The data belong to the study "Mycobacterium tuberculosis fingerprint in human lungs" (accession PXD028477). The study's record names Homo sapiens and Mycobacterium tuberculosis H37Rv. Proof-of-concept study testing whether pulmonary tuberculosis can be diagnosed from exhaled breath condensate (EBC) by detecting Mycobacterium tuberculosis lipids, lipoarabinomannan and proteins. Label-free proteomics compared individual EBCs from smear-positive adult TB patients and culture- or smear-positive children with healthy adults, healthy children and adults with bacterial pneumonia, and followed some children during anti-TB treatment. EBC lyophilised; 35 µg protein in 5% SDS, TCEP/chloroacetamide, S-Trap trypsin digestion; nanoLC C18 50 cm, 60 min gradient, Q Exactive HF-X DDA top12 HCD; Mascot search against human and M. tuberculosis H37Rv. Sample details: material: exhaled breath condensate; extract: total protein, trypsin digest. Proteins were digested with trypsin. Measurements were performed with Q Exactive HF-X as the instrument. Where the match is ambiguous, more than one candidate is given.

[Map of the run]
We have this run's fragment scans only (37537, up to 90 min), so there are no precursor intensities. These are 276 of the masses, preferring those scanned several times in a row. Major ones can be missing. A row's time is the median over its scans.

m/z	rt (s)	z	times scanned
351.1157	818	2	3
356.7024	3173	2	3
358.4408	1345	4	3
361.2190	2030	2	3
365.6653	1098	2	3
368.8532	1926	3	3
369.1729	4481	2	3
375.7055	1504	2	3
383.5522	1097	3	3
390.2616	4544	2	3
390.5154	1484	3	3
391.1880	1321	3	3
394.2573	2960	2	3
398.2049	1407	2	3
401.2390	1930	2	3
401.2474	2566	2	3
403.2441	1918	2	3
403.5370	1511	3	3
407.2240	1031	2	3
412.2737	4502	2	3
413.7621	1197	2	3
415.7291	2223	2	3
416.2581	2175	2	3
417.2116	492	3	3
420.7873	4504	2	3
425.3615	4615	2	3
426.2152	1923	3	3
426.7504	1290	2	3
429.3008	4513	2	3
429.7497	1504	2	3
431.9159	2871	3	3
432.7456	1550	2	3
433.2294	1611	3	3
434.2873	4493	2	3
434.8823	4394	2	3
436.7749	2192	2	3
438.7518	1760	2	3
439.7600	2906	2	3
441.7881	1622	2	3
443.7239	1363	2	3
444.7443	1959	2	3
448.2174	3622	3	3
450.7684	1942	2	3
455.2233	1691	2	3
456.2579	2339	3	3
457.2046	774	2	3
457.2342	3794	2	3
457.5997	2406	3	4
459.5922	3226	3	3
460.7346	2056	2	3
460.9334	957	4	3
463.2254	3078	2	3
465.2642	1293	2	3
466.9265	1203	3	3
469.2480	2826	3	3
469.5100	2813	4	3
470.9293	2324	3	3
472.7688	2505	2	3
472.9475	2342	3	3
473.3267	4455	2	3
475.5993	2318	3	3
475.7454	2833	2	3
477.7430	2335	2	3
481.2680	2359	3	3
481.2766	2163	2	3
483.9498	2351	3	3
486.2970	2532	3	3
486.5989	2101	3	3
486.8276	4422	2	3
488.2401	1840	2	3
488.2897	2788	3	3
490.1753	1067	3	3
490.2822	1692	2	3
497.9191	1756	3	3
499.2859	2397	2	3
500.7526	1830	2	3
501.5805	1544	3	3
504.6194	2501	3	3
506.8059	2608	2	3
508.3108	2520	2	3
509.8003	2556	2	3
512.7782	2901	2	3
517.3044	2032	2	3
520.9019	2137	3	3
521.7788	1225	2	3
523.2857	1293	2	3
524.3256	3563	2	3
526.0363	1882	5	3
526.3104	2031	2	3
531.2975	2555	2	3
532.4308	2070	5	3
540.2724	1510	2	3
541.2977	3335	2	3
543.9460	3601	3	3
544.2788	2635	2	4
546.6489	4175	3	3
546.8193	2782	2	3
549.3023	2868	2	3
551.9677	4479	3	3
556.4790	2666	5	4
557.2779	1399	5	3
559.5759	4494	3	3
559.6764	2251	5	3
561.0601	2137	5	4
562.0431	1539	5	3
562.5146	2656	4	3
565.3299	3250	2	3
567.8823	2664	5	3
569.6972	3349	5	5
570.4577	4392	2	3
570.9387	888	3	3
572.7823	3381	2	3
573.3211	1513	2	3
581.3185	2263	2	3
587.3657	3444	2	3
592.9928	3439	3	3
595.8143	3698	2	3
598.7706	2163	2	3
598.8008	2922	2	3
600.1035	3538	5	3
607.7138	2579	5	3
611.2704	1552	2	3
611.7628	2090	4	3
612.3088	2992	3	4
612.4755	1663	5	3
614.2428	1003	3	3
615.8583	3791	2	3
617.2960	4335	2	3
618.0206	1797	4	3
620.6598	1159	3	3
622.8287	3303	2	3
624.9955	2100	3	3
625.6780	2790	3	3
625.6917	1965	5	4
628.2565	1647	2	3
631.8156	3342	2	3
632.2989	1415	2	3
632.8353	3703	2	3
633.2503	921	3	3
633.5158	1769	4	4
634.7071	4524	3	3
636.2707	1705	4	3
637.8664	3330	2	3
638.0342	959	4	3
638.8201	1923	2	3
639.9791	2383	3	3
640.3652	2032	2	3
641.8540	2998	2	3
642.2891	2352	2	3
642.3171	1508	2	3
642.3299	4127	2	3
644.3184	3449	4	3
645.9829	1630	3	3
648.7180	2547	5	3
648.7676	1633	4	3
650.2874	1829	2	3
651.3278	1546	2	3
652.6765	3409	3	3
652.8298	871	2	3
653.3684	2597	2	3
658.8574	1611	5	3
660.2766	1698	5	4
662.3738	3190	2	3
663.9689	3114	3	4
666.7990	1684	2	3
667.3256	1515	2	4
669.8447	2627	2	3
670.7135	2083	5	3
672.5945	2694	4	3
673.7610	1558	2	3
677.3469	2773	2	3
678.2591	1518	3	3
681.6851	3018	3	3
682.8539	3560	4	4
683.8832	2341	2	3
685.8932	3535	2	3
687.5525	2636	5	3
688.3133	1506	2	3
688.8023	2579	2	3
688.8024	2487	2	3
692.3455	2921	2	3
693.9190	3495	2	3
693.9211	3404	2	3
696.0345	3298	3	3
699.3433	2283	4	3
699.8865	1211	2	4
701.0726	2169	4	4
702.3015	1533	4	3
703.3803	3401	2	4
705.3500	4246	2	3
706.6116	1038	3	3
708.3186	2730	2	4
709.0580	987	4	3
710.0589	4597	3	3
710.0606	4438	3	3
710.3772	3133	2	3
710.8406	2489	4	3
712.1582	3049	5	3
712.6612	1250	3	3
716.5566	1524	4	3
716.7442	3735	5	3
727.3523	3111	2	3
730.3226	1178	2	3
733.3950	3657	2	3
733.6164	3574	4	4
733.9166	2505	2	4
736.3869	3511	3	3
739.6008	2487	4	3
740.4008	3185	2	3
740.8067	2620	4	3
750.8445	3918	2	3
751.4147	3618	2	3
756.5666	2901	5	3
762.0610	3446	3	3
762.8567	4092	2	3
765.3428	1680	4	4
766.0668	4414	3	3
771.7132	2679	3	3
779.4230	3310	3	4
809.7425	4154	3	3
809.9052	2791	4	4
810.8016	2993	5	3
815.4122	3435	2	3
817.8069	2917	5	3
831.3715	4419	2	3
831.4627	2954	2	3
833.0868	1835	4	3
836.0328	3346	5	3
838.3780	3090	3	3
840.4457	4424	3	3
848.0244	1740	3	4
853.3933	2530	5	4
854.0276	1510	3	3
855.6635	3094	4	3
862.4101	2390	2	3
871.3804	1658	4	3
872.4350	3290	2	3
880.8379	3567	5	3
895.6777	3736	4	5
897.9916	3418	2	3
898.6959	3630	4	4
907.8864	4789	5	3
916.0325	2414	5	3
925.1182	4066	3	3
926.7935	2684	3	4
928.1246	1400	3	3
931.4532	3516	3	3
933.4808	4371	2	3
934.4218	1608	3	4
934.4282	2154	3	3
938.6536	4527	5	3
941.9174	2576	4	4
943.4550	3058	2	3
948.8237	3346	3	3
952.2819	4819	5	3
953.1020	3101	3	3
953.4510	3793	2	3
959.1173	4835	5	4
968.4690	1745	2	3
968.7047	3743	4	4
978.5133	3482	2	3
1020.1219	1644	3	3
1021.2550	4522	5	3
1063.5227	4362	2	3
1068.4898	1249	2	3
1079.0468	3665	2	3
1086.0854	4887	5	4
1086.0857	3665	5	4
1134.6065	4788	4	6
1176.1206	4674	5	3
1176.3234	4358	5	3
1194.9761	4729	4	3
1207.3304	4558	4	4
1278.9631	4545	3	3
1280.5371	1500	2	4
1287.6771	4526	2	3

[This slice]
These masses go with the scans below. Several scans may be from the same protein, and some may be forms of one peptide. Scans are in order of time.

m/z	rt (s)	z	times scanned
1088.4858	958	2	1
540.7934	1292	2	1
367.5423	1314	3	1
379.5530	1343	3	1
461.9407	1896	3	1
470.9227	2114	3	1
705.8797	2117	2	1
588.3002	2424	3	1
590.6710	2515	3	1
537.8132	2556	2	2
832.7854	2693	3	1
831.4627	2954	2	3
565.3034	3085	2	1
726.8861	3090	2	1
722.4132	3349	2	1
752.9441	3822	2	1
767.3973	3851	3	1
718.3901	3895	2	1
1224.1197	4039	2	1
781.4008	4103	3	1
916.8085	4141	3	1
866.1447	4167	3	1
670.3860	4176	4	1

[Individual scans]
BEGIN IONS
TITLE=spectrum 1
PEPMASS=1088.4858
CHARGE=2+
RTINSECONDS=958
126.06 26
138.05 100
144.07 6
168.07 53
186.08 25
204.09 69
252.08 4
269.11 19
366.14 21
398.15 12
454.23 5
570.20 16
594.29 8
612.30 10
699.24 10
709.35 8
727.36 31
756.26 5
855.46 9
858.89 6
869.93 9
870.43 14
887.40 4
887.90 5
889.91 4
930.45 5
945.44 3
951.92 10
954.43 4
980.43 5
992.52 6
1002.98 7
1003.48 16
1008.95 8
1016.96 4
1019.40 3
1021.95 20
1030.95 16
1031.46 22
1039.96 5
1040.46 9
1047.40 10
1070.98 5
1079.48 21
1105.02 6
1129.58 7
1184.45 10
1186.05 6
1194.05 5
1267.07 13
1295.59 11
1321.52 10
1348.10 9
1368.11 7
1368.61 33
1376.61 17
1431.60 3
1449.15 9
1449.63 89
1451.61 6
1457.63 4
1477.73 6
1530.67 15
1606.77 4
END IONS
Peptide: MHEGDEGPGHHHKPGLGEGTP [confident]
Protein: Protein S100-A9 (S100A9, P06702)
Fragment annotation:
269.11: b(2)
398.15: b(3)
454.23: internal PGLGE
570.20: b(5)
612.30: y(7)-H2O
699.24: b(6)
709.35: y(8)-H2O
727.36: y(8)
756.26: b(7)
855.46: y(9)
858.89: b(16)²⁺
887.40: b(17)²⁺
887.90: b(17)²⁺ 13C
889.91: y(18)²⁺
945.44: y(19)-H2O²⁺
951.92: b(18)²⁺
954.43: y(19)²⁺
980.43: b(19)²⁺
992.52: y(10)
1019.40: a(10)
1021.95: b(20)-H2O²⁺
1030.95: b(20)²⁺
1031.46: b(20)²⁺ 13C
1047.40: b(10)
1079.48: precursor-H2O²⁺
1129.58: y(11)
1184.45: b(11)
1321.52: b(12)
1431.60: b(13)-H2O
1477.73: y(15)
1606.77: y(16)

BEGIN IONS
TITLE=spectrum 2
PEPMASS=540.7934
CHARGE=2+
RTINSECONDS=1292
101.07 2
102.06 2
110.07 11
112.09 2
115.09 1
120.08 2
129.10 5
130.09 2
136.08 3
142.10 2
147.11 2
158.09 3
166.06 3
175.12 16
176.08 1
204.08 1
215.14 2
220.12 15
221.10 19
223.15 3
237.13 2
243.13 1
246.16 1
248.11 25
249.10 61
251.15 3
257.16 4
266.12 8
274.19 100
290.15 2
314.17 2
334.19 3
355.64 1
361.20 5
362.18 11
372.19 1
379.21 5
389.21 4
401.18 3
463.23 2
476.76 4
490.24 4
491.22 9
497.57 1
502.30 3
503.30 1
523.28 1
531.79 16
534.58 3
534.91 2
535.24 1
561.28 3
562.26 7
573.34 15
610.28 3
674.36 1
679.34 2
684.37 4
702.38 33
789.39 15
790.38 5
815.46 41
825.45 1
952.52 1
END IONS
Peptide: QHIEAIDVR [confident]
Protein: Apolipoprotein B-100 (APOB, P04114)
Fragment annotation:
101.07: a(1)
102.06: immonium E
110.07: immonium H
112.09: immonium R-NH3
158.09: y(1)-NH3
175.12: y(1)
215.14: internal IE-CO
223.15: internal HI-CO
243.13: internal IE
248.11: b(2)-H2O
249.10: b(2)-NH3
251.15: internal HI
257.16: y(2)-NH3
266.12: b(2)
274.19: y(2)
290.15: b(5)²⁺
314.17: internal IEA
361.20: b(3)-H2O
362.18: b(3)-NH3
372.19: y(3)-NH3
379.21: b(3)
389.21: y(3)
476.76: y(8)²⁺
490.24: b(4)-H2O
491.22: b(4)-NH3
502.30: y(4)
531.79: precursor-H2O²⁺
561.28: b(5)-H2O
562.26: b(5)-NH3
573.34: y(5)
674.36: b(6)-H2O
684.37: y(6)-H2O
702.38: y(6)
789.39: b(7)-H2O
815.46: y(7)
952.52: y(8)

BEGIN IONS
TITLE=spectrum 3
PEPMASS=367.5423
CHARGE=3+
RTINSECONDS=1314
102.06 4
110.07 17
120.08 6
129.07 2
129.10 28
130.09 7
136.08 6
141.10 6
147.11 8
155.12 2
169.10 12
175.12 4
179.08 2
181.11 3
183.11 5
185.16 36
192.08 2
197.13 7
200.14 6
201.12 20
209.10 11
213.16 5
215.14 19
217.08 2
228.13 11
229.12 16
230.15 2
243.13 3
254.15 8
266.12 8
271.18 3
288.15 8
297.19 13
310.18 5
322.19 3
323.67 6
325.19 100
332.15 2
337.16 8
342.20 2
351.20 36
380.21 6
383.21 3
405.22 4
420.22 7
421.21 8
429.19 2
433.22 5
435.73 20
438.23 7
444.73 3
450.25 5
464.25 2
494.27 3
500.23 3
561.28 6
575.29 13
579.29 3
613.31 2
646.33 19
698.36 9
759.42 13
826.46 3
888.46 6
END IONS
Peptide: LVELAHQYK [confident]
Protein: Apolipoprotein B-100 (APOB, P04114)
Fragment annotation:
102.06: immonium E
110.07: immonium H
129.10: y(1)-H2O
130.09: y(1)-NH3
136.08: immonium Y
147.11: y(1)
185.16: a(2)
213.16: b(2)
288.15: y(4)²⁺
310.18: y(2)
322.19: internal LAH
323.67: y(5)²⁺
337.16: internal AHQ
342.20: b(3)
380.21: y(6)²⁺
420.22: y(3)-H2O
421.21: y(3)-NH3
429.19: internal HQY
435.73: y(7)-H2O²⁺
438.23: y(3)
444.73: y(7)²⁺
450.25: internal LAHQ
494.27: y(8)²⁺
500.23: internal AHQY
575.29: y(4)
646.33: y(5)
759.42: y(6)
888.46: y(7)

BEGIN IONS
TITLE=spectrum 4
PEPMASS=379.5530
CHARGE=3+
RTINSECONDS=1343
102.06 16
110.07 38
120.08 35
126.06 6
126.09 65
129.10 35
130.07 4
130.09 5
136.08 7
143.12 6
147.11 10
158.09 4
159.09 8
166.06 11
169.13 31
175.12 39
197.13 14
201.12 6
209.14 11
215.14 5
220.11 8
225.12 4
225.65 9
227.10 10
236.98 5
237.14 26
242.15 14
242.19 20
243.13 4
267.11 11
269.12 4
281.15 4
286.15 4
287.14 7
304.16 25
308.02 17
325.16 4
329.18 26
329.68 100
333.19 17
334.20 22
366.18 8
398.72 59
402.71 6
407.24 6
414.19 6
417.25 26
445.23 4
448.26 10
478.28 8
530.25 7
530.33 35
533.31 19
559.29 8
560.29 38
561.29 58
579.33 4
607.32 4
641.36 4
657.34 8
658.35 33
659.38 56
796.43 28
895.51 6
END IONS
Peptide: AK(ac)VHELIER [fairly confident]
Protein: Apolipoprotein B-100 (APOB, P04114)
Fragment annotation:
102.06: immonium E
110.07: immonium H
126.09: immonium K(ac)-NH3
143.12: immonium K(ac)
158.09: y(1)-NH3
175.12: y(1)
225.12: b(2)-NH3
242.15: b(2)
286.15: y(2)-H2O
287.14: y(2)-NH3
304.16: y(2)
366.18: internal VHE
398.72: y(6)²⁺
407.24: internal K(ac)VH
417.25: y(3)
448.26: y(7)²⁺
478.28: b(4)
530.33: y(4)
533.31: y(8)²⁺
579.33: a(5)
607.32: b(5)
641.36: y(5)-H2O
659.38: y(5)
796.43: y(6)
895.51: y(7)

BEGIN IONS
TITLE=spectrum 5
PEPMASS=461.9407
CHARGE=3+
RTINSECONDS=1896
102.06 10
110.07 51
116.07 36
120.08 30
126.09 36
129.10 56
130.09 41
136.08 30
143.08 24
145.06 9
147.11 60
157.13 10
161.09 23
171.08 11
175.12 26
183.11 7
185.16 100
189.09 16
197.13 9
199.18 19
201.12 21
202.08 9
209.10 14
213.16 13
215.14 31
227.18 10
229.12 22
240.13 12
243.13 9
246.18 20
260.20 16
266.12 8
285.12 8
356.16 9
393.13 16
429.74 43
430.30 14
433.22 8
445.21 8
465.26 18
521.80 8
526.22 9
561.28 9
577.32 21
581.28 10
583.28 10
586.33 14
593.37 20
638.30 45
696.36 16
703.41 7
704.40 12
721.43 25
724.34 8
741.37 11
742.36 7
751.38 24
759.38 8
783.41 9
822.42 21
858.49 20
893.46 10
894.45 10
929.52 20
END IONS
Compared with scan 3, the neutral mass is about 283.20 Da heavier. The peaks in common include scan 3's b(2) and y(1). Moved by the same mass, divided by the ion's charge: that scan's y(2) to 593.37 (y(4) here), y(3) to 721.43 (y(5) here), y(4) to 858.49 (y(6) here), y(4)²⁺ to 429.74 (y(6)²⁺ here), y(5) to 929.52 (y(7) here).
Peptide: LVELAHQYK(ac)LK [fairly confident]
Protein: Apolipoprotein B-100 (APOB, P04114)
Fragment annotation:
102.06: immonium E
110.07: immonium H
126.09: immonium K(ac)-NH3
129.10: y(1)-H2O
130.09: y(1)-NH3
136.08: immonium Y
147.11: y(1)
185.16: a(2)
201.12: internal VE-CO
209.10: internal AH
213.16: b(2)
215.14: internal EL-CO
229.12: internal VE
243.13: internal EL
260.20: y(2)
266.12: internal HQ
429.74: y(6)²⁺
430.30: y(3)
465.26: y(7)²⁺
521.80: y(8)²⁺
577.32: y(9)-H2O²⁺
586.33: y(9)²⁺
593.37: y(4)
704.40: y(5)-NH3
721.43: y(5)
858.49: y(6)
929.52: y(7)

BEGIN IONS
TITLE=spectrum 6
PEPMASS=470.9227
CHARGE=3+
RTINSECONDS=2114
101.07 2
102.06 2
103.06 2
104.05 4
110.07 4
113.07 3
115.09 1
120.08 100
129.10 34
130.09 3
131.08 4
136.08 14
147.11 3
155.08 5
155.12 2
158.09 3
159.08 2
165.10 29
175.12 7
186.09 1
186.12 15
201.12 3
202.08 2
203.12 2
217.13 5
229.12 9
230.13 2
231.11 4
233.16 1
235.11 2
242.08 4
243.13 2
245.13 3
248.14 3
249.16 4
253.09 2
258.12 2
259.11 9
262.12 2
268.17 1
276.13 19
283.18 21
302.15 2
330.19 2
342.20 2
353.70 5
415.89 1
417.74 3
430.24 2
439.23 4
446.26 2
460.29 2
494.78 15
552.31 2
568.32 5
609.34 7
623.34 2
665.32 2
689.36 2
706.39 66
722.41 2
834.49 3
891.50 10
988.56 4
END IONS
Peptide: FQFPGKPGIYTR [confident]
Protein: Apolipoprotein B-100 (APOB, P04114)
Fragment annotation:
101.07: immonium Q
120.08: immonium F
136.08: immonium Y
155.08: internal PG
158.09: y(1)-NH3
175.12: y(1)
186.12: internal GK
217.13: internal FP-CO
245.13: internal FP
248.14: a(2)
258.12: b(2)-H2O
259.11: b(2)-NH3
268.17: internal PGI
276.13: b(2)
283.18: internal PGK
302.15: internal FPG
330.19: y(9)³⁺
353.70: y(6)²⁺
417.74: y(7)²⁺
430.24: internal FPGK
439.23: y(3)
446.26: y(8)²⁺
494.78: y(9)²⁺
552.31: y(4)
568.32: y(10)²⁺
609.34: y(5)
623.34: y(11)-H2O²⁺
689.36: y(6)-NH3
706.39: y(6)
834.49: y(7)
891.50: y(8)
988.56: y(9)

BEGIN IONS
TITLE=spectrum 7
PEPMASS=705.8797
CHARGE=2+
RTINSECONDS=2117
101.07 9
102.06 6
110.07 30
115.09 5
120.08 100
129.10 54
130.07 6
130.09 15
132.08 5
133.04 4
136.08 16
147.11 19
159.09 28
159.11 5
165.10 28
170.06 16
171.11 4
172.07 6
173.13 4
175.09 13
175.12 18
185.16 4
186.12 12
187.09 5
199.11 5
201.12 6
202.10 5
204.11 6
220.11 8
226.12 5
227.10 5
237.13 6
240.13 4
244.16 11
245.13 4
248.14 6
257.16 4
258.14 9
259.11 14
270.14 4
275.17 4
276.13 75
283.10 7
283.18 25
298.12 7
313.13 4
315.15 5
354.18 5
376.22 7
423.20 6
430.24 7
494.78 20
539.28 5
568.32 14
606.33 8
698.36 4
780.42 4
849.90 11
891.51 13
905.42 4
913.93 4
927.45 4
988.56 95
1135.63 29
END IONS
Same neutral mass as scan 6, in a different charge state and at about the same time. The peaks in common include that scan's b(2), y(1), y(8), y(9), y(9)²⁺ and y(10)²⁺.
Peptide: FQFPGKPGIYTR [fairly confident]
Protein: Apolipoprotein B-100 (APOB, P04114)
Fragment annotation:
101.07: immonium Q
120.08: immonium F
136.08: immonium Y
171.11: internal GI
175.12: y(1)
186.12: internal GK
245.13: internal FP
248.14: a(2)
259.11: b(2)-NH3
276.13: b(2)
283.18: internal PGK
423.20: b(3)
430.24: internal FPGK
494.78: y(9)²⁺
568.32: y(10)²⁺
891.51: y(8)
988.56: y(9)
1135.63: y(10)

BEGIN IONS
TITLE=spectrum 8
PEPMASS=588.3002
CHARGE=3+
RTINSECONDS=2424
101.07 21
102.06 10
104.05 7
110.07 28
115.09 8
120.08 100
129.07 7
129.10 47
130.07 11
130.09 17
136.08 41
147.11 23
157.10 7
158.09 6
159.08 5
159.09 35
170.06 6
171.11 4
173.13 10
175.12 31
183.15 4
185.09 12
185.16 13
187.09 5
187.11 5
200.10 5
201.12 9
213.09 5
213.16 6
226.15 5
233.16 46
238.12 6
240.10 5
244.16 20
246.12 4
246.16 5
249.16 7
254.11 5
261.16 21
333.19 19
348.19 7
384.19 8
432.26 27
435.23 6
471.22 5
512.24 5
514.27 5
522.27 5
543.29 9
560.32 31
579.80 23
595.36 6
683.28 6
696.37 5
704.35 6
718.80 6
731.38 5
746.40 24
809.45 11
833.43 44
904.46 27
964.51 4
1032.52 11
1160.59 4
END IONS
Peptide: FLSPSAQQASWQVSAR [confident]
Protein: Apolipoprotein B-100 (APOB, P04114)
Fragment annotation:
101.07: immonium Q
120.08: immonium F
157.10: internal SP-CO
158.09: y(1)-NH3
159.08: internal SA
159.09: immonium W
173.13: internal LS-CO
175.12: y(1)
185.09: internal SP
187.11: internal VS
200.10: internal AQ
201.12: internal LS
233.16: a(2)
246.16: y(2)
261.16: b(2)
333.19: y(3)
348.19: b(3)
384.19: internal PSAQ
432.26: y(4)
512.24: internal PSAQQ
514.27: b(5)-H2O
543.29: y(5)-NH3
560.32: y(5)
731.38: b(7)
746.40: y(6)
833.43: y(7)
904.46: y(8)
1032.52: y(9)
1160.59: y(10)

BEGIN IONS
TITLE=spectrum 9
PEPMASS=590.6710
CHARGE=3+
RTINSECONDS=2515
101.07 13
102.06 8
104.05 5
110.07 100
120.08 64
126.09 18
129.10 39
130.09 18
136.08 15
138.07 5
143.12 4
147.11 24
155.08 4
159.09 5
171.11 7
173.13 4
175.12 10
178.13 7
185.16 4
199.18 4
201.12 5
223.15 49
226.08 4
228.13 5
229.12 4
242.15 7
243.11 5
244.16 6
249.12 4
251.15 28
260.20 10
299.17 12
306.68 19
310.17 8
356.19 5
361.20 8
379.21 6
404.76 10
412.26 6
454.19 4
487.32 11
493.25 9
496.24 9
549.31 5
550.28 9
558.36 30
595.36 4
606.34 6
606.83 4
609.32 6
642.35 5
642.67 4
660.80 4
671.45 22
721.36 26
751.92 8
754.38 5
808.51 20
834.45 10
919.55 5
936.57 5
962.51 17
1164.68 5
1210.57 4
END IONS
Peptide: HIQNIDIQHLAGK(ac)LK [fairly confident]
Protein: Apolipoprotein B-100 (APOB, P04114)
Fragment annotation:
101.07: immonium Q
110.07: immonium H
126.09: immonium K(ac)-NH3
129.10: y(1)-H2O
130.09: y(1)-NH3
143.12: immonium K(ac)
147.11: y(1)
201.12: internal ID-CO
223.15: a(2)
228.13: internal NI
229.12: internal ID
242.15: internal IQ
243.11: internal QN
244.16: y(4)²⁺
251.15: b(2)
260.20: y(2)
299.17: internal AGK(ac)
356.19: internal IQN
361.20: b(3)-H2O
379.21: b(3)
404.76: y(7)²⁺
412.26: internal LAGK(ac)
487.32: y(4)
493.25: b(4)
550.28: b(9)²⁺
558.36: y(5)
606.34: b(5)
606.83: b(10)²⁺
642.35: b(11)²⁺
671.45: y(6)
721.36: b(6)
751.92: y(13)-NH3²⁺
808.51: y(7)
834.45: b(7)
936.57: y(8)
962.51: b(8)
1164.68: y(10)

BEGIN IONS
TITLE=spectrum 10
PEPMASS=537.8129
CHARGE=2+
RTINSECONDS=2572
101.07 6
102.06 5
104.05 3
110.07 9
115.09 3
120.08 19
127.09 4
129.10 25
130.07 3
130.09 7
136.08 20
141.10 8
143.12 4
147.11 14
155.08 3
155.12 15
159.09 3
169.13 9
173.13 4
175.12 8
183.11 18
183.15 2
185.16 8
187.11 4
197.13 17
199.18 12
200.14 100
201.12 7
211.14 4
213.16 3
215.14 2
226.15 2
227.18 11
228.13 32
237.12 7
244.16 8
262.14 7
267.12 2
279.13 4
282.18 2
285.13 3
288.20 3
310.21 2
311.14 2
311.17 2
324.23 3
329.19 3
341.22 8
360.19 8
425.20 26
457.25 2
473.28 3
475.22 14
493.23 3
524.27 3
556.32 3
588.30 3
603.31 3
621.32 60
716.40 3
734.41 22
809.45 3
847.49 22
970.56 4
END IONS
Peptide: NIILPVYDK [confident]
Protein: Apolipoprotein B-100 (APOB, P04114)
Fragment annotation:
129.10: y(1)-H2O
130.09: y(1)-NH3
136.08: immonium Y
147.11: y(1)
169.13: internal PV-CO
183.15: internal LP-CO
197.13: internal PV
199.18: internal II-CO
200.14: a(2)
211.14: internal LP
227.18: internal II
228.13: b(2)
262.14: y(2)
310.21: internal LPV
311.17: y(5)²⁺
324.23: internal ILP
341.22: b(3)
360.19: internal PVY
425.20: y(3)
473.28: internal LPVY
475.22: internal PVYD
524.27: y(4)
603.31: y(5)-H2O
621.32: y(5)
716.40: y(6)-H2O
734.41: y(6)
847.49: y(7)

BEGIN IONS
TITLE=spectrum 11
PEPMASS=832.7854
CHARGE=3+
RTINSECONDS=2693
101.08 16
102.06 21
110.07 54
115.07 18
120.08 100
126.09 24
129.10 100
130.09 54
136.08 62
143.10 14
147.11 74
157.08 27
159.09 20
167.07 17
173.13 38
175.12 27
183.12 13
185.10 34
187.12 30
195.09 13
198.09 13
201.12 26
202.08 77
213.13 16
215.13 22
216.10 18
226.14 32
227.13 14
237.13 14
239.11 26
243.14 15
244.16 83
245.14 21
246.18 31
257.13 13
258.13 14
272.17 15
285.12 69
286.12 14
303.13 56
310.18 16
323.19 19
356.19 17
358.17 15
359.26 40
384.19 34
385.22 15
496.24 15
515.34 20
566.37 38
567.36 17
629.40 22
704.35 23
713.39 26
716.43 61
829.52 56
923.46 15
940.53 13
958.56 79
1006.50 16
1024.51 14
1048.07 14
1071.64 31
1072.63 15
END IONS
Peptide: SNTVASLHTEK(ac)NTLELSNGVIVK [doubtful]
Protein: Apolipoprotein B-100 (APOB, P04114), if the peptide is right
Fragment annotation:
102.06: immonium E
110.07: immonium H
130.09: y(1)-NH3
147.11: y(1)
202.08: b(2)
246.18: y(2)
285.12: b(3)-H2O
303.13: b(3)
629.40: y(6)
704.35: b(13)-H2O²⁺
716.43: y(7)
829.52: y(8)
958.56: y(9)
1048.07: y(19)²⁺
1071.64: y(10)

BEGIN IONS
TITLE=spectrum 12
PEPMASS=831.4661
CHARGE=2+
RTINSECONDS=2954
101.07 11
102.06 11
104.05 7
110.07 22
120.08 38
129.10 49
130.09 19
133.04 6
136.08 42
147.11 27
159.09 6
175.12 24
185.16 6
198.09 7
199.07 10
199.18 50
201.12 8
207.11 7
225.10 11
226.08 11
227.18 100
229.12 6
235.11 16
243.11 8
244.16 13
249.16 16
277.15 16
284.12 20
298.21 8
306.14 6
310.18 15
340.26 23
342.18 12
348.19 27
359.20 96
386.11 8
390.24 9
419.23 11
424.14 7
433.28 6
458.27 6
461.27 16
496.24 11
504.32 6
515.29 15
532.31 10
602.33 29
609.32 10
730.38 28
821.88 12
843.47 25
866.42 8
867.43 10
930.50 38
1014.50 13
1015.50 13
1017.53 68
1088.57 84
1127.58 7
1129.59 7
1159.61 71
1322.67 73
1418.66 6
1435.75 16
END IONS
Peptide: LLIYAASSLQSGVPSR [confident]
Protein: Immunoglobulin kappa variable 1D-12 (IGKV1D-12, P01611) (or a close relative)
Fragment annotation:
101.07: immonium Q
136.08: immonium Y
175.12: y(1)
199.18: a(2)
201.12: internal SL
207.11: internal YA-CO
227.18: b(2)
235.11: internal YA
249.16: internal IY-CO
277.15: internal IY
306.14: internal YAA
340.26: b(3)
342.18: y(3)-NH3
348.19: internal IYA
359.20: y(3)
390.24: internal LIY
419.23: internal IYAA
458.27: y(4)
461.27: internal LIYA
515.29: y(5)
602.33: y(6)
730.38: y(7)
843.47: y(8)
930.50: y(9)
1017.53: y(10)
1088.57: y(11)
1159.61: y(12)
1322.67: y(13)
1435.75: y(14)

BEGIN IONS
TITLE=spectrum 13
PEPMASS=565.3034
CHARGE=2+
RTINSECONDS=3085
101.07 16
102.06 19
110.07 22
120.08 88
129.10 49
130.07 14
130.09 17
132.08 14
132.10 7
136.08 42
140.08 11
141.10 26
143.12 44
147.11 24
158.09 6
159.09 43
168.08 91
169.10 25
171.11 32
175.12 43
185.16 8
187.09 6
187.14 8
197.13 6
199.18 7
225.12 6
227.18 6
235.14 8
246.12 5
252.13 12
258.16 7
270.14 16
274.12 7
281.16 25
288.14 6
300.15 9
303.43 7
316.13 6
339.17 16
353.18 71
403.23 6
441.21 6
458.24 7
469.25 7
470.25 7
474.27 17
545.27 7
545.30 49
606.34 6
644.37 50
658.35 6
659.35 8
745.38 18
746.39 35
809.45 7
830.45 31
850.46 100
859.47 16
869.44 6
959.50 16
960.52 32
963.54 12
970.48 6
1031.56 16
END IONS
Peptide: GLEWVAE(cam)IR [leaning]
Fragment annotation:
102.06: immonium E
143.12: a(2)
158.09: y(1)-NH3
159.09: immonium W
171.11: b(2)
175.12: y(1)
300.15: b(3)
474.27: y(3)
545.30: y(4)
644.37: y(5)
830.45: y(6)
959.50: y(7)

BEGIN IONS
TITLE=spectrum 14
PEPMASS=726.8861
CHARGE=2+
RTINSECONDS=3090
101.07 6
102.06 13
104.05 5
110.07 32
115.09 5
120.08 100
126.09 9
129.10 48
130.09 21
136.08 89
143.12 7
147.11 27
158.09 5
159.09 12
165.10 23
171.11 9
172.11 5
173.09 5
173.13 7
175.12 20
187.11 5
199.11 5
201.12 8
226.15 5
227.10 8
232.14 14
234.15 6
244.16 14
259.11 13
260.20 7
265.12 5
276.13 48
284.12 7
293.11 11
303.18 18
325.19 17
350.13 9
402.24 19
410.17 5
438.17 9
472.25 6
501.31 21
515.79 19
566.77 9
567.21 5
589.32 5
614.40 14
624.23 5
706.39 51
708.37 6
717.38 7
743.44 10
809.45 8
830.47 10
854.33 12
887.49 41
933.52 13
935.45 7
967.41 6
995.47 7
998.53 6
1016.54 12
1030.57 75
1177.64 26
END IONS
Peptide: FQFPGK(ac)PGIYTR [tentative]
Protein: Apolipoprotein B-100 (APOB, P04114), if the peptide is right
Fragment annotation:
101.07: immonium Q
120.08: immonium F
126.09: immonium K(ac)-NH3
136.08: immonium Y
143.12: immonium K(ac)
158.09: y(1)-NH3
171.11: internal GI
175.12: y(1)
259.11: b(2)-NH3
265.12: internal YT
276.13: b(2)
325.19: internal PGK(ac)
472.25: internal FPGK(ac)
515.79: y(9)²⁺
589.32: y(10)²⁺
706.39: y(6)
933.52: y(8)
1030.57: y(9)
1177.64: y(10)

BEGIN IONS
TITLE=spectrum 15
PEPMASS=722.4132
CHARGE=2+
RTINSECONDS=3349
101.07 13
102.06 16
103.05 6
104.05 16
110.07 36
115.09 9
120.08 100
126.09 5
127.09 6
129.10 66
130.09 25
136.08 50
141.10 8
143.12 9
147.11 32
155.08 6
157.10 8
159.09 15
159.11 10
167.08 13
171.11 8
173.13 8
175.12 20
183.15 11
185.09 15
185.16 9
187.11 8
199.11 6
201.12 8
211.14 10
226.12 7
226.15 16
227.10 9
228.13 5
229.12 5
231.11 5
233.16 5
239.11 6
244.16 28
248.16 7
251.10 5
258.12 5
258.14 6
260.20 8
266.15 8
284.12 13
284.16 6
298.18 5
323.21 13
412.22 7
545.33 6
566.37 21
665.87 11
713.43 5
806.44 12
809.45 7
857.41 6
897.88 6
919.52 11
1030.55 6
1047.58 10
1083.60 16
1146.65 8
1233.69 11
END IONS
Peptide: IPSVQINFK(ac)DLK [fairly confident]
Protein: Apolipoprotein B-100 (APOB, P04114)
Fragment annotation:
101.07: immonium Q
120.08: immonium F
126.09: immonium K(ac)-NH3
129.10: y(1)-H2O
130.09: y(1)-NH3
143.12: immonium K(ac)
147.11: y(1)
183.15: a(2)
211.14: b(2)
260.20: y(2)
266.15: internal PSV-H2O
284.16: internal PSV
298.18: b(3)
412.22: internal PSVQ
545.33: y(4)
665.87: y(11)²⁺
806.44: y(6)
919.52: y(7)
1030.55: y(8)-NH3
1047.58: y(8)
1146.65: y(9)
1233.69: y(10)

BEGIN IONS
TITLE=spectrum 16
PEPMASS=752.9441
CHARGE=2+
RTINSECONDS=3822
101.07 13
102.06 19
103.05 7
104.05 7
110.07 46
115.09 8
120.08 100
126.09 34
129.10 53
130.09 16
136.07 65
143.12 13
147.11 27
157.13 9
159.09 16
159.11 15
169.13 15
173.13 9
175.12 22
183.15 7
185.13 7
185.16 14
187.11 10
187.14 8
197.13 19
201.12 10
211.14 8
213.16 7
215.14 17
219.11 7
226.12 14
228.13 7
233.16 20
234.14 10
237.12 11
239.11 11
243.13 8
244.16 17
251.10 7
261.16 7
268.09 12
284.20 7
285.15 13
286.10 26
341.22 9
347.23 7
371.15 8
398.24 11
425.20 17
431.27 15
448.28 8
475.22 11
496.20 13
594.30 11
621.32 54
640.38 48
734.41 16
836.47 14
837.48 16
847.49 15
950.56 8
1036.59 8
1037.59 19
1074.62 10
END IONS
Relative to scan 10, the neutral mass is about 430.26 Da heavier. The peaks in common include that scan's y(1), y(3), y(5), y(6) and y(7).
Peptide: FLK(ac)NIILPVYDK [fairly confident]
Protein: Apolipoprotein B-100 (APOB, P04114)
Fragment annotation:
120.08: immonium F
126.09: immonium K(ac)-NH3
129.10: y(1)-H2O
130.09: y(1)-NH3
136.07: immonium Y
143.12: immonium K(ac)
147.11: y(1)
233.16: a(2)
261.16: b(2)
341.22: internal NII
398.24: internal LK(ac)N
425.20: y(3)
431.27: b(3)
475.22: internal PVYD
621.32: y(5)
640.38: b(5)-H2O
734.41: y(6)
847.49: y(7)
1074.62: y(9)

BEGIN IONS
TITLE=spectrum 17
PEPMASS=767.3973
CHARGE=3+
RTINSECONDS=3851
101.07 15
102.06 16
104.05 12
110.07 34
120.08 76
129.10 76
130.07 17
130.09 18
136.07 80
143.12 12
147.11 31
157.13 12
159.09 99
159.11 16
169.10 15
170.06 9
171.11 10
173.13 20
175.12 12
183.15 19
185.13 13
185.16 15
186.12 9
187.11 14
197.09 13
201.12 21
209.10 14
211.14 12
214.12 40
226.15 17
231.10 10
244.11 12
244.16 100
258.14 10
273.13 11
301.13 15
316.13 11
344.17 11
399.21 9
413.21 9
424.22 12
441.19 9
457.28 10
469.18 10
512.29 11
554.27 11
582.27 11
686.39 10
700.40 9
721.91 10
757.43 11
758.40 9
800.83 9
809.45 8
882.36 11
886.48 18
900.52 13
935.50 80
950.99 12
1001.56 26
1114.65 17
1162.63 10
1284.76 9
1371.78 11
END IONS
Peptide: VNWEEEAASGLLTSLKDNVPK [confident]
Protein: Apolipoprotein B-100 (APOB, P04114)
Fragment annotation:
102.06: immonium E
129.10: y(1)-H2O
130.09: y(1)-NH3
147.11: y(1)
159.09: immonium W
186.12: a(2)
197.09: b(2)-NH3
214.12: b(2)
226.15: y(2)-H2O
244.16: y(2)
258.14: internal SGL
457.28: y(4)
686.39: y(13)²⁺
700.40: y(6)
721.91: y(14)²⁺
757.43: y(15)²⁺
886.48: y(17)²⁺
900.52: y(8)
950.99: y(18)²⁺
1001.56: y(9)
1114.65: y(10)
1284.76: y(12)
1371.78: y(13)

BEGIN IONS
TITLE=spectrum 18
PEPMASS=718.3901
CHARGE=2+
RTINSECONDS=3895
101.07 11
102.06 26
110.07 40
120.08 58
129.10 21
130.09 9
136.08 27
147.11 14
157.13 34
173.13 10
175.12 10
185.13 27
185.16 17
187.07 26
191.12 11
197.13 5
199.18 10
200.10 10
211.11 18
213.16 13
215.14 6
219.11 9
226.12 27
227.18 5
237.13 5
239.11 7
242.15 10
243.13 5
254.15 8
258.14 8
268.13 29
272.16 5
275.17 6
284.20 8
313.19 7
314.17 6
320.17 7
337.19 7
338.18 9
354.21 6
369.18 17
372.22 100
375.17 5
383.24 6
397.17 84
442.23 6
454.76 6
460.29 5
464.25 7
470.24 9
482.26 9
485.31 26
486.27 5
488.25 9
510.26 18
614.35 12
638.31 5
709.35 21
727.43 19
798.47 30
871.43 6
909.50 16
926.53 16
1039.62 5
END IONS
Peptide: LN(-nh3)GEIQALELPQK [leaning]
Protein: Apolipoprotein B-100 (APOB, P04114), if the peptide is right
Fragment annotation:
101.07: immonium Q
102.06: immonium E
129.10: y(1)-H2O
130.09: y(1)-NH3
147.11: y(1)
157.13: internal AL-CO
185.13: internal AL
187.07: internal GE
200.10: internal QA
211.11: b(2)
215.14: internal EI-CO
226.12: internal PQ
242.15: internal IQ
243.13: internal EI
258.14: y(2)-NH3
268.13: b(3)
275.17: y(2)
313.19: internal IQA
314.17: internal ALE
354.21: y(3)-H2O
369.18: a(4)
372.22: y(3)
397.17: b(4)
442.23: internal EIQA
454.76: y(8)-H2O²⁺
482.26: a(5)
485.31: y(4)
510.26: b(5)
614.35: y(5)
638.31: b(6)
709.35: b(7)
727.43: y(6)
798.47: y(7)
909.50: y(8)-NH3
926.53: y(8)
1039.62: y(9)

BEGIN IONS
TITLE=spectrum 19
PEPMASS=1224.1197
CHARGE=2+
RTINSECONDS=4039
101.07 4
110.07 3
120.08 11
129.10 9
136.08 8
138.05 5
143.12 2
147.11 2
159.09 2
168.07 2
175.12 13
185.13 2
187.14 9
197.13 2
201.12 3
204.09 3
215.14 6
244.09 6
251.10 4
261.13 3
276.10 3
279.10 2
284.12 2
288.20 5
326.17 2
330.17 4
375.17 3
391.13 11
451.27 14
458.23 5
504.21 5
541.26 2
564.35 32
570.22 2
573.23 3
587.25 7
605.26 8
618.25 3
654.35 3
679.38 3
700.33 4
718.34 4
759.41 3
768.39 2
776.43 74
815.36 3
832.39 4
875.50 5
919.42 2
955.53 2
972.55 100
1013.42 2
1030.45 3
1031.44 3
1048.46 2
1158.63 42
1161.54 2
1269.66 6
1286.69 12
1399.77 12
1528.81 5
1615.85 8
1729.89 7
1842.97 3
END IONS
Peptide: TIDQM(ox)LNSELQWPVPDIYLR [confident]
Protein: Apolipoprotein B-100 (APOB, P04114)
Fragment annotation:
101.07: immonium Q
136.08: immonium Y
159.09: immonium W
175.12: y(1)
187.14: a(2)
197.13: b(2)-H2O
215.14: b(2)
244.09: internal DQ
261.13: internal M(ox)L
276.10: internal QM(ox)
288.20: y(2)
326.17: internal PDI
330.17: b(3)
375.17: internal M(ox)LN
391.13: internal DQM(ox)
451.27: y(3)
458.23: b(4)
504.21: internal IDQM(ox)
541.26: b(5)-CH4SO
564.35: y(4)
587.25: b(5)-H2O
605.26: b(5)
654.35: b(6)-CH4SO
679.38: y(5)
700.33: b(6)-H2O
718.34: b(6)
759.41: y(6)-NH3
768.39: b(7)-CH4SO
776.43: y(6)
815.36: b(7)-NH3
832.39: b(7)
875.50: y(7)
919.42: b(8)
955.53: y(8)-NH3
972.55: y(8)
1030.45: b(9)-H2O
1031.44: b(9)-NH3
1048.46: b(9)
1158.63: y(9)
1161.54: b(10)
1269.66: y(10)-NH3
1286.69: y(10)
1399.77: y(11)
1528.81: y(12)
1615.85: y(13)
1729.89: y(14)
1842.97: y(15)

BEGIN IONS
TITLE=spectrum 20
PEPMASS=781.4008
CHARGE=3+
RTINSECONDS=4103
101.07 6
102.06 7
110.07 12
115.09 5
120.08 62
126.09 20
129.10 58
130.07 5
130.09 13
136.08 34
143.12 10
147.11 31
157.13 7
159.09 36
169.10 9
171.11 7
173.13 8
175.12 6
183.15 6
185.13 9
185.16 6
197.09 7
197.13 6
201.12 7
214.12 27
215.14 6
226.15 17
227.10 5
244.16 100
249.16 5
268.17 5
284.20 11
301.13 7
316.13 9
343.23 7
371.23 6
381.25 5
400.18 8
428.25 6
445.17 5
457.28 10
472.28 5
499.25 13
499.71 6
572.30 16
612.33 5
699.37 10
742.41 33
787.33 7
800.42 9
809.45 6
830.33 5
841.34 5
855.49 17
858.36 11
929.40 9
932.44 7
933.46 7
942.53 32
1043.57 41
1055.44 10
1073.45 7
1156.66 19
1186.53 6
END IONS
Compared with scan 17, the neutral mass is about 42.01 Da heavier. Recurring here: scan 17's b(2), y(1), y(2) and y(4). Shifted by that mass: that scan's y(6) to 742.41, y(8) to 942.53, y(9) to 1043.57, y(10) to 1156.66.
Peptide: VNWEEEAASGLLTSLK(ac)DNVPK [fairly confident]
Protein: Apolipoprotein B-100 (APOB, P04114)
Fragment annotation:
102.06: immonium E
126.09: immonium K(ac)-NH3
129.10: y(1)-H2O
130.09: y(1)-NH3
143.12: immonium K(ac)
147.11: y(1)
159.09: immonium W
171.11: internal GL
173.13: internal SL-CO
197.09: b(2)-NH3
197.13: internal VP
201.12: internal SL
214.12: b(2)
215.14: internal LT
226.15: y(2)-H2O
244.16: y(2)
284.20: internal LK(ac)
301.13: internal NW
316.13: internal WE
343.23: y(3)
371.23: internal SLK(ac)
400.18: internal K(ac)DN
428.25: y(7)²⁺
445.17: internal WEE
457.28: y(4)
472.28: internal TSLK(ac)
499.25: internal K(ac)DNV
572.30: y(5)
742.41: y(6)
787.33: b(6)
841.34: b(7)-NH3
855.49: y(7)
858.36: b(7)
929.40: b(8)
942.53: y(8)
1043.57: y(9)
1055.44: b(10)-H2O
1073.45: b(10)
1156.66: y(10)
1186.53: b(11)

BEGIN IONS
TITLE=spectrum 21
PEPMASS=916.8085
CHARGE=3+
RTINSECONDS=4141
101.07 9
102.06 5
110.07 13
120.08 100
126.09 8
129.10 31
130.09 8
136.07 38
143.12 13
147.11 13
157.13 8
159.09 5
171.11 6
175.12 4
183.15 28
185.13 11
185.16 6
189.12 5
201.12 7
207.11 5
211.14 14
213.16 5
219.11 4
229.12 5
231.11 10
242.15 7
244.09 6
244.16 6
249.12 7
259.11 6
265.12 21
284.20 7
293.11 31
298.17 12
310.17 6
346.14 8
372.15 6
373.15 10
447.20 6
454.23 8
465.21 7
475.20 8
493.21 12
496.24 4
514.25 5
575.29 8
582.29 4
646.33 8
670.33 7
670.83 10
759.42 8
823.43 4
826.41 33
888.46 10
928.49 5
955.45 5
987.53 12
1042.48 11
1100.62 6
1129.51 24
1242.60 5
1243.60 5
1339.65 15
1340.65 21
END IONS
Peptide: YEVDQQIQVLM(ox)DK(ac)LVELAHQYK [doubtful]
Protein: Apolipoprotein B-100 (APOB, P04114), if the peptide is right
Fragment annotation:
101.07: immonium Q
102.06: immonium E
110.07: immonium H
126.09: immonium K(ac)-NH3
129.10: y(1)-H2O
130.09: y(1)-NH3
136.07: immonium Y
143.12: immonium K(ac)
147.11: y(1)
265.12: a(2)
293.11: b(2)
310.17: y(2)
372.15: internal DQQ
575.29: y(4)
646.33: y(5)
759.42: y(6)
823.43: y(13)²⁺
888.46: y(7)
928.49: y(15)-NH3²⁺
987.53: y(8)
1100.62: y(9)

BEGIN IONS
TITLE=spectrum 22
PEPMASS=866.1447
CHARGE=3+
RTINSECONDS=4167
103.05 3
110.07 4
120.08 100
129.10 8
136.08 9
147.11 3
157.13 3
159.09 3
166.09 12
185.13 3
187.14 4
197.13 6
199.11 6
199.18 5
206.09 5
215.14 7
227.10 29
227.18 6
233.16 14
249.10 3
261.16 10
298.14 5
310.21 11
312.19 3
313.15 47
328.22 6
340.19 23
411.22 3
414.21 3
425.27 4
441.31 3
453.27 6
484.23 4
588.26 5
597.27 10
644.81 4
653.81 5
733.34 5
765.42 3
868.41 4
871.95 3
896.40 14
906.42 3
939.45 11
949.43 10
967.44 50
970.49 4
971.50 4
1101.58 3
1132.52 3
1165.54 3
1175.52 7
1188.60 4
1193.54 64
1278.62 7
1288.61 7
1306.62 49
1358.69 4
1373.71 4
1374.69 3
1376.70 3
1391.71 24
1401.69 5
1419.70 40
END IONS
Peptide: ITLIINWLQEALSSASLAHM(ox)K(ac)AK [doubtful]; or ITLIINWLQEALSSASLAHM(ox)KAK(ac) [doubtful]
Same sequence; the site is what is uncertain.
Protein: Apolipoprotein B-100 (APOB, P04114), if the peptide is right
Fragment annotation for the leading candidate:
110.07: immonium H
129.10: y(1)-H2O
147.11: y(1)
159.09: immonium W
187.14: a(2)
197.13: b(2)-H2O
215.14: b(2)
310.21: b(3)-H2O
328.22: b(3)
441.31: b(4)
871.95: y(16)²⁺
1101.58: y(10)
1188.60: y(11)

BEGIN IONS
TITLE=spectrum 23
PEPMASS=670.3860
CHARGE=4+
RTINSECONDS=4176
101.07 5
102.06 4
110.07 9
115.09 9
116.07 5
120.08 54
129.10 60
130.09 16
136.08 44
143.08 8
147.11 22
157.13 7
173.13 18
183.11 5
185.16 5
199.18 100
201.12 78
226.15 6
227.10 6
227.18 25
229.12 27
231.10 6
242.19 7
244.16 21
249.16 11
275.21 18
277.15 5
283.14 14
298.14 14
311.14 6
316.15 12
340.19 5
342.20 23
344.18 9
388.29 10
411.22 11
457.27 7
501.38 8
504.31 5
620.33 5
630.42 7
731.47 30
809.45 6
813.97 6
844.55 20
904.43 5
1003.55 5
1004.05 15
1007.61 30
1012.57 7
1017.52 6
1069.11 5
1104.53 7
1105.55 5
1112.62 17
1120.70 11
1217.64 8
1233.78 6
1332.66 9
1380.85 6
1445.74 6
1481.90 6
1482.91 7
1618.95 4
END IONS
Peptide: LIDLSIQNYHTFLIYITELLKK [confident]
Protein: Apolipoprotein B-100 (APOB, P04114)
Fragment annotation:
101.07: immonium Q
102.06: immonium E
110.07: immonium H
120.08: immonium F
129.10: y(1)-H2O
130.09: y(1)-NH3
136.08: immonium Y
147.11: y(1)
173.13: internal LS-CO
183.11: internal LS-H2O
199.18: a(2)
201.12: internal LS
227.18: b(2)
229.12: internal ID
231.10: internal TE
242.19: internal LK
249.16: internal IY-CO
275.21: y(2)
277.15: internal IY
298.14: internal DLS-H2O
316.15: internal DLS
342.20: b(3)
344.18: internal ITE
388.29: y(3)
457.27: internal ITEL
501.38: y(4)
504.31: y(8)²⁺
630.42: y(5)
731.47: y(6)
844.55: y(7)
1003.55: y(16)-H2O²⁺
1004.05: y(16)-NH3²⁺
1007.61: y(8)
1012.57: y(16)²⁺
1069.11: y(17)²⁺
1112.62: y(18)²⁺
1120.70: y(9)
1233.78: y(10)
1380.85: y(11)
1445.74: b(12)
1481.90: y(12)
1482.91: y(12) 13C
1618.95: y(13)

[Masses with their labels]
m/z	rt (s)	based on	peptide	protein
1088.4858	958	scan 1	MHEGDEGPGHHHKPGLGEGTP	S100A9
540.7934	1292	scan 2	QHIEAIDVR	APOB
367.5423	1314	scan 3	LVELAHQYK	APOB
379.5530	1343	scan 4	AK(ac)VHELIER	APOB
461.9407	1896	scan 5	LVELAHQYK(ac)LK	APOB
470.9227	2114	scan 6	FQFPGKPGIYTR	APOB
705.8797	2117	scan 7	FQFPGKPGIYTR	APOB
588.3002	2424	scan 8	FLSPSAQQASWQVSAR	APOB
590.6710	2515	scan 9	HIQNIDIQHLAGK(ac)LK	APOB
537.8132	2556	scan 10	NIILPVYDK	APOB
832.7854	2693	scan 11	SNTVASLHTEK(ac)NTLELSNGVIVK (only a guess)	APOB, if the peptide is right
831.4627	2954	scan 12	LLIYAASSLQSGVPSR	IGKV1D-12 (or a close relative)
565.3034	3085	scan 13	GLEWVAE(cam)IR (uncertain)	-
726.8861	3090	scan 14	FQFPGK(ac)PGIYTR (only a guess)	APOB, if the peptide is right
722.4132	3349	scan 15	IPSVQINFK(ac)DLK	APOB
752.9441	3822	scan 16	FLK(ac)NIILPVYDK	APOB
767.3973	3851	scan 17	VNWEEEAASGLLTSLKDNVPK	APOB
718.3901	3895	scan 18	LN(-nh3)GEIQALELPQK (uncertain)	APOB, if the peptide is right
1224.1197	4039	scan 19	TIDQM(ox)LNSELQWPVPDIYLR	APOB
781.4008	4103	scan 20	VNWEEEAASGLLTSLK(ac)DNVPK	APOB
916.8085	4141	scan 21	YEVDQQIQVLM(ox)DK(ac)LVELAHQYK (only a guess)	APOB, if the peptide is right
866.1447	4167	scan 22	ITLIINWLQEALSSASLAHM(ox)K(ac)AK (only a guess)	APOB, if the peptide is right
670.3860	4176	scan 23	LIDLSIQNYHTFLIYITELLKK	APOB

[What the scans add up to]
- Scans 2, 3, 4, 5, 6, 7, 8, 9, 10, 15, 16, 17, 19, 20 and 23: 13 peptides of Apolipoprotein B-100 (APOB, P04114). These scans cover residues 2272-2295, 2339-2347, 2361-2371, 2626-2637, 2675-2694, 3077-3092, 3671-3682, 4056-4076, 4202-4213 and 4520-4541 of its 4563 residues. Scans 11, 14, 18, 21 and 22 may belong here too.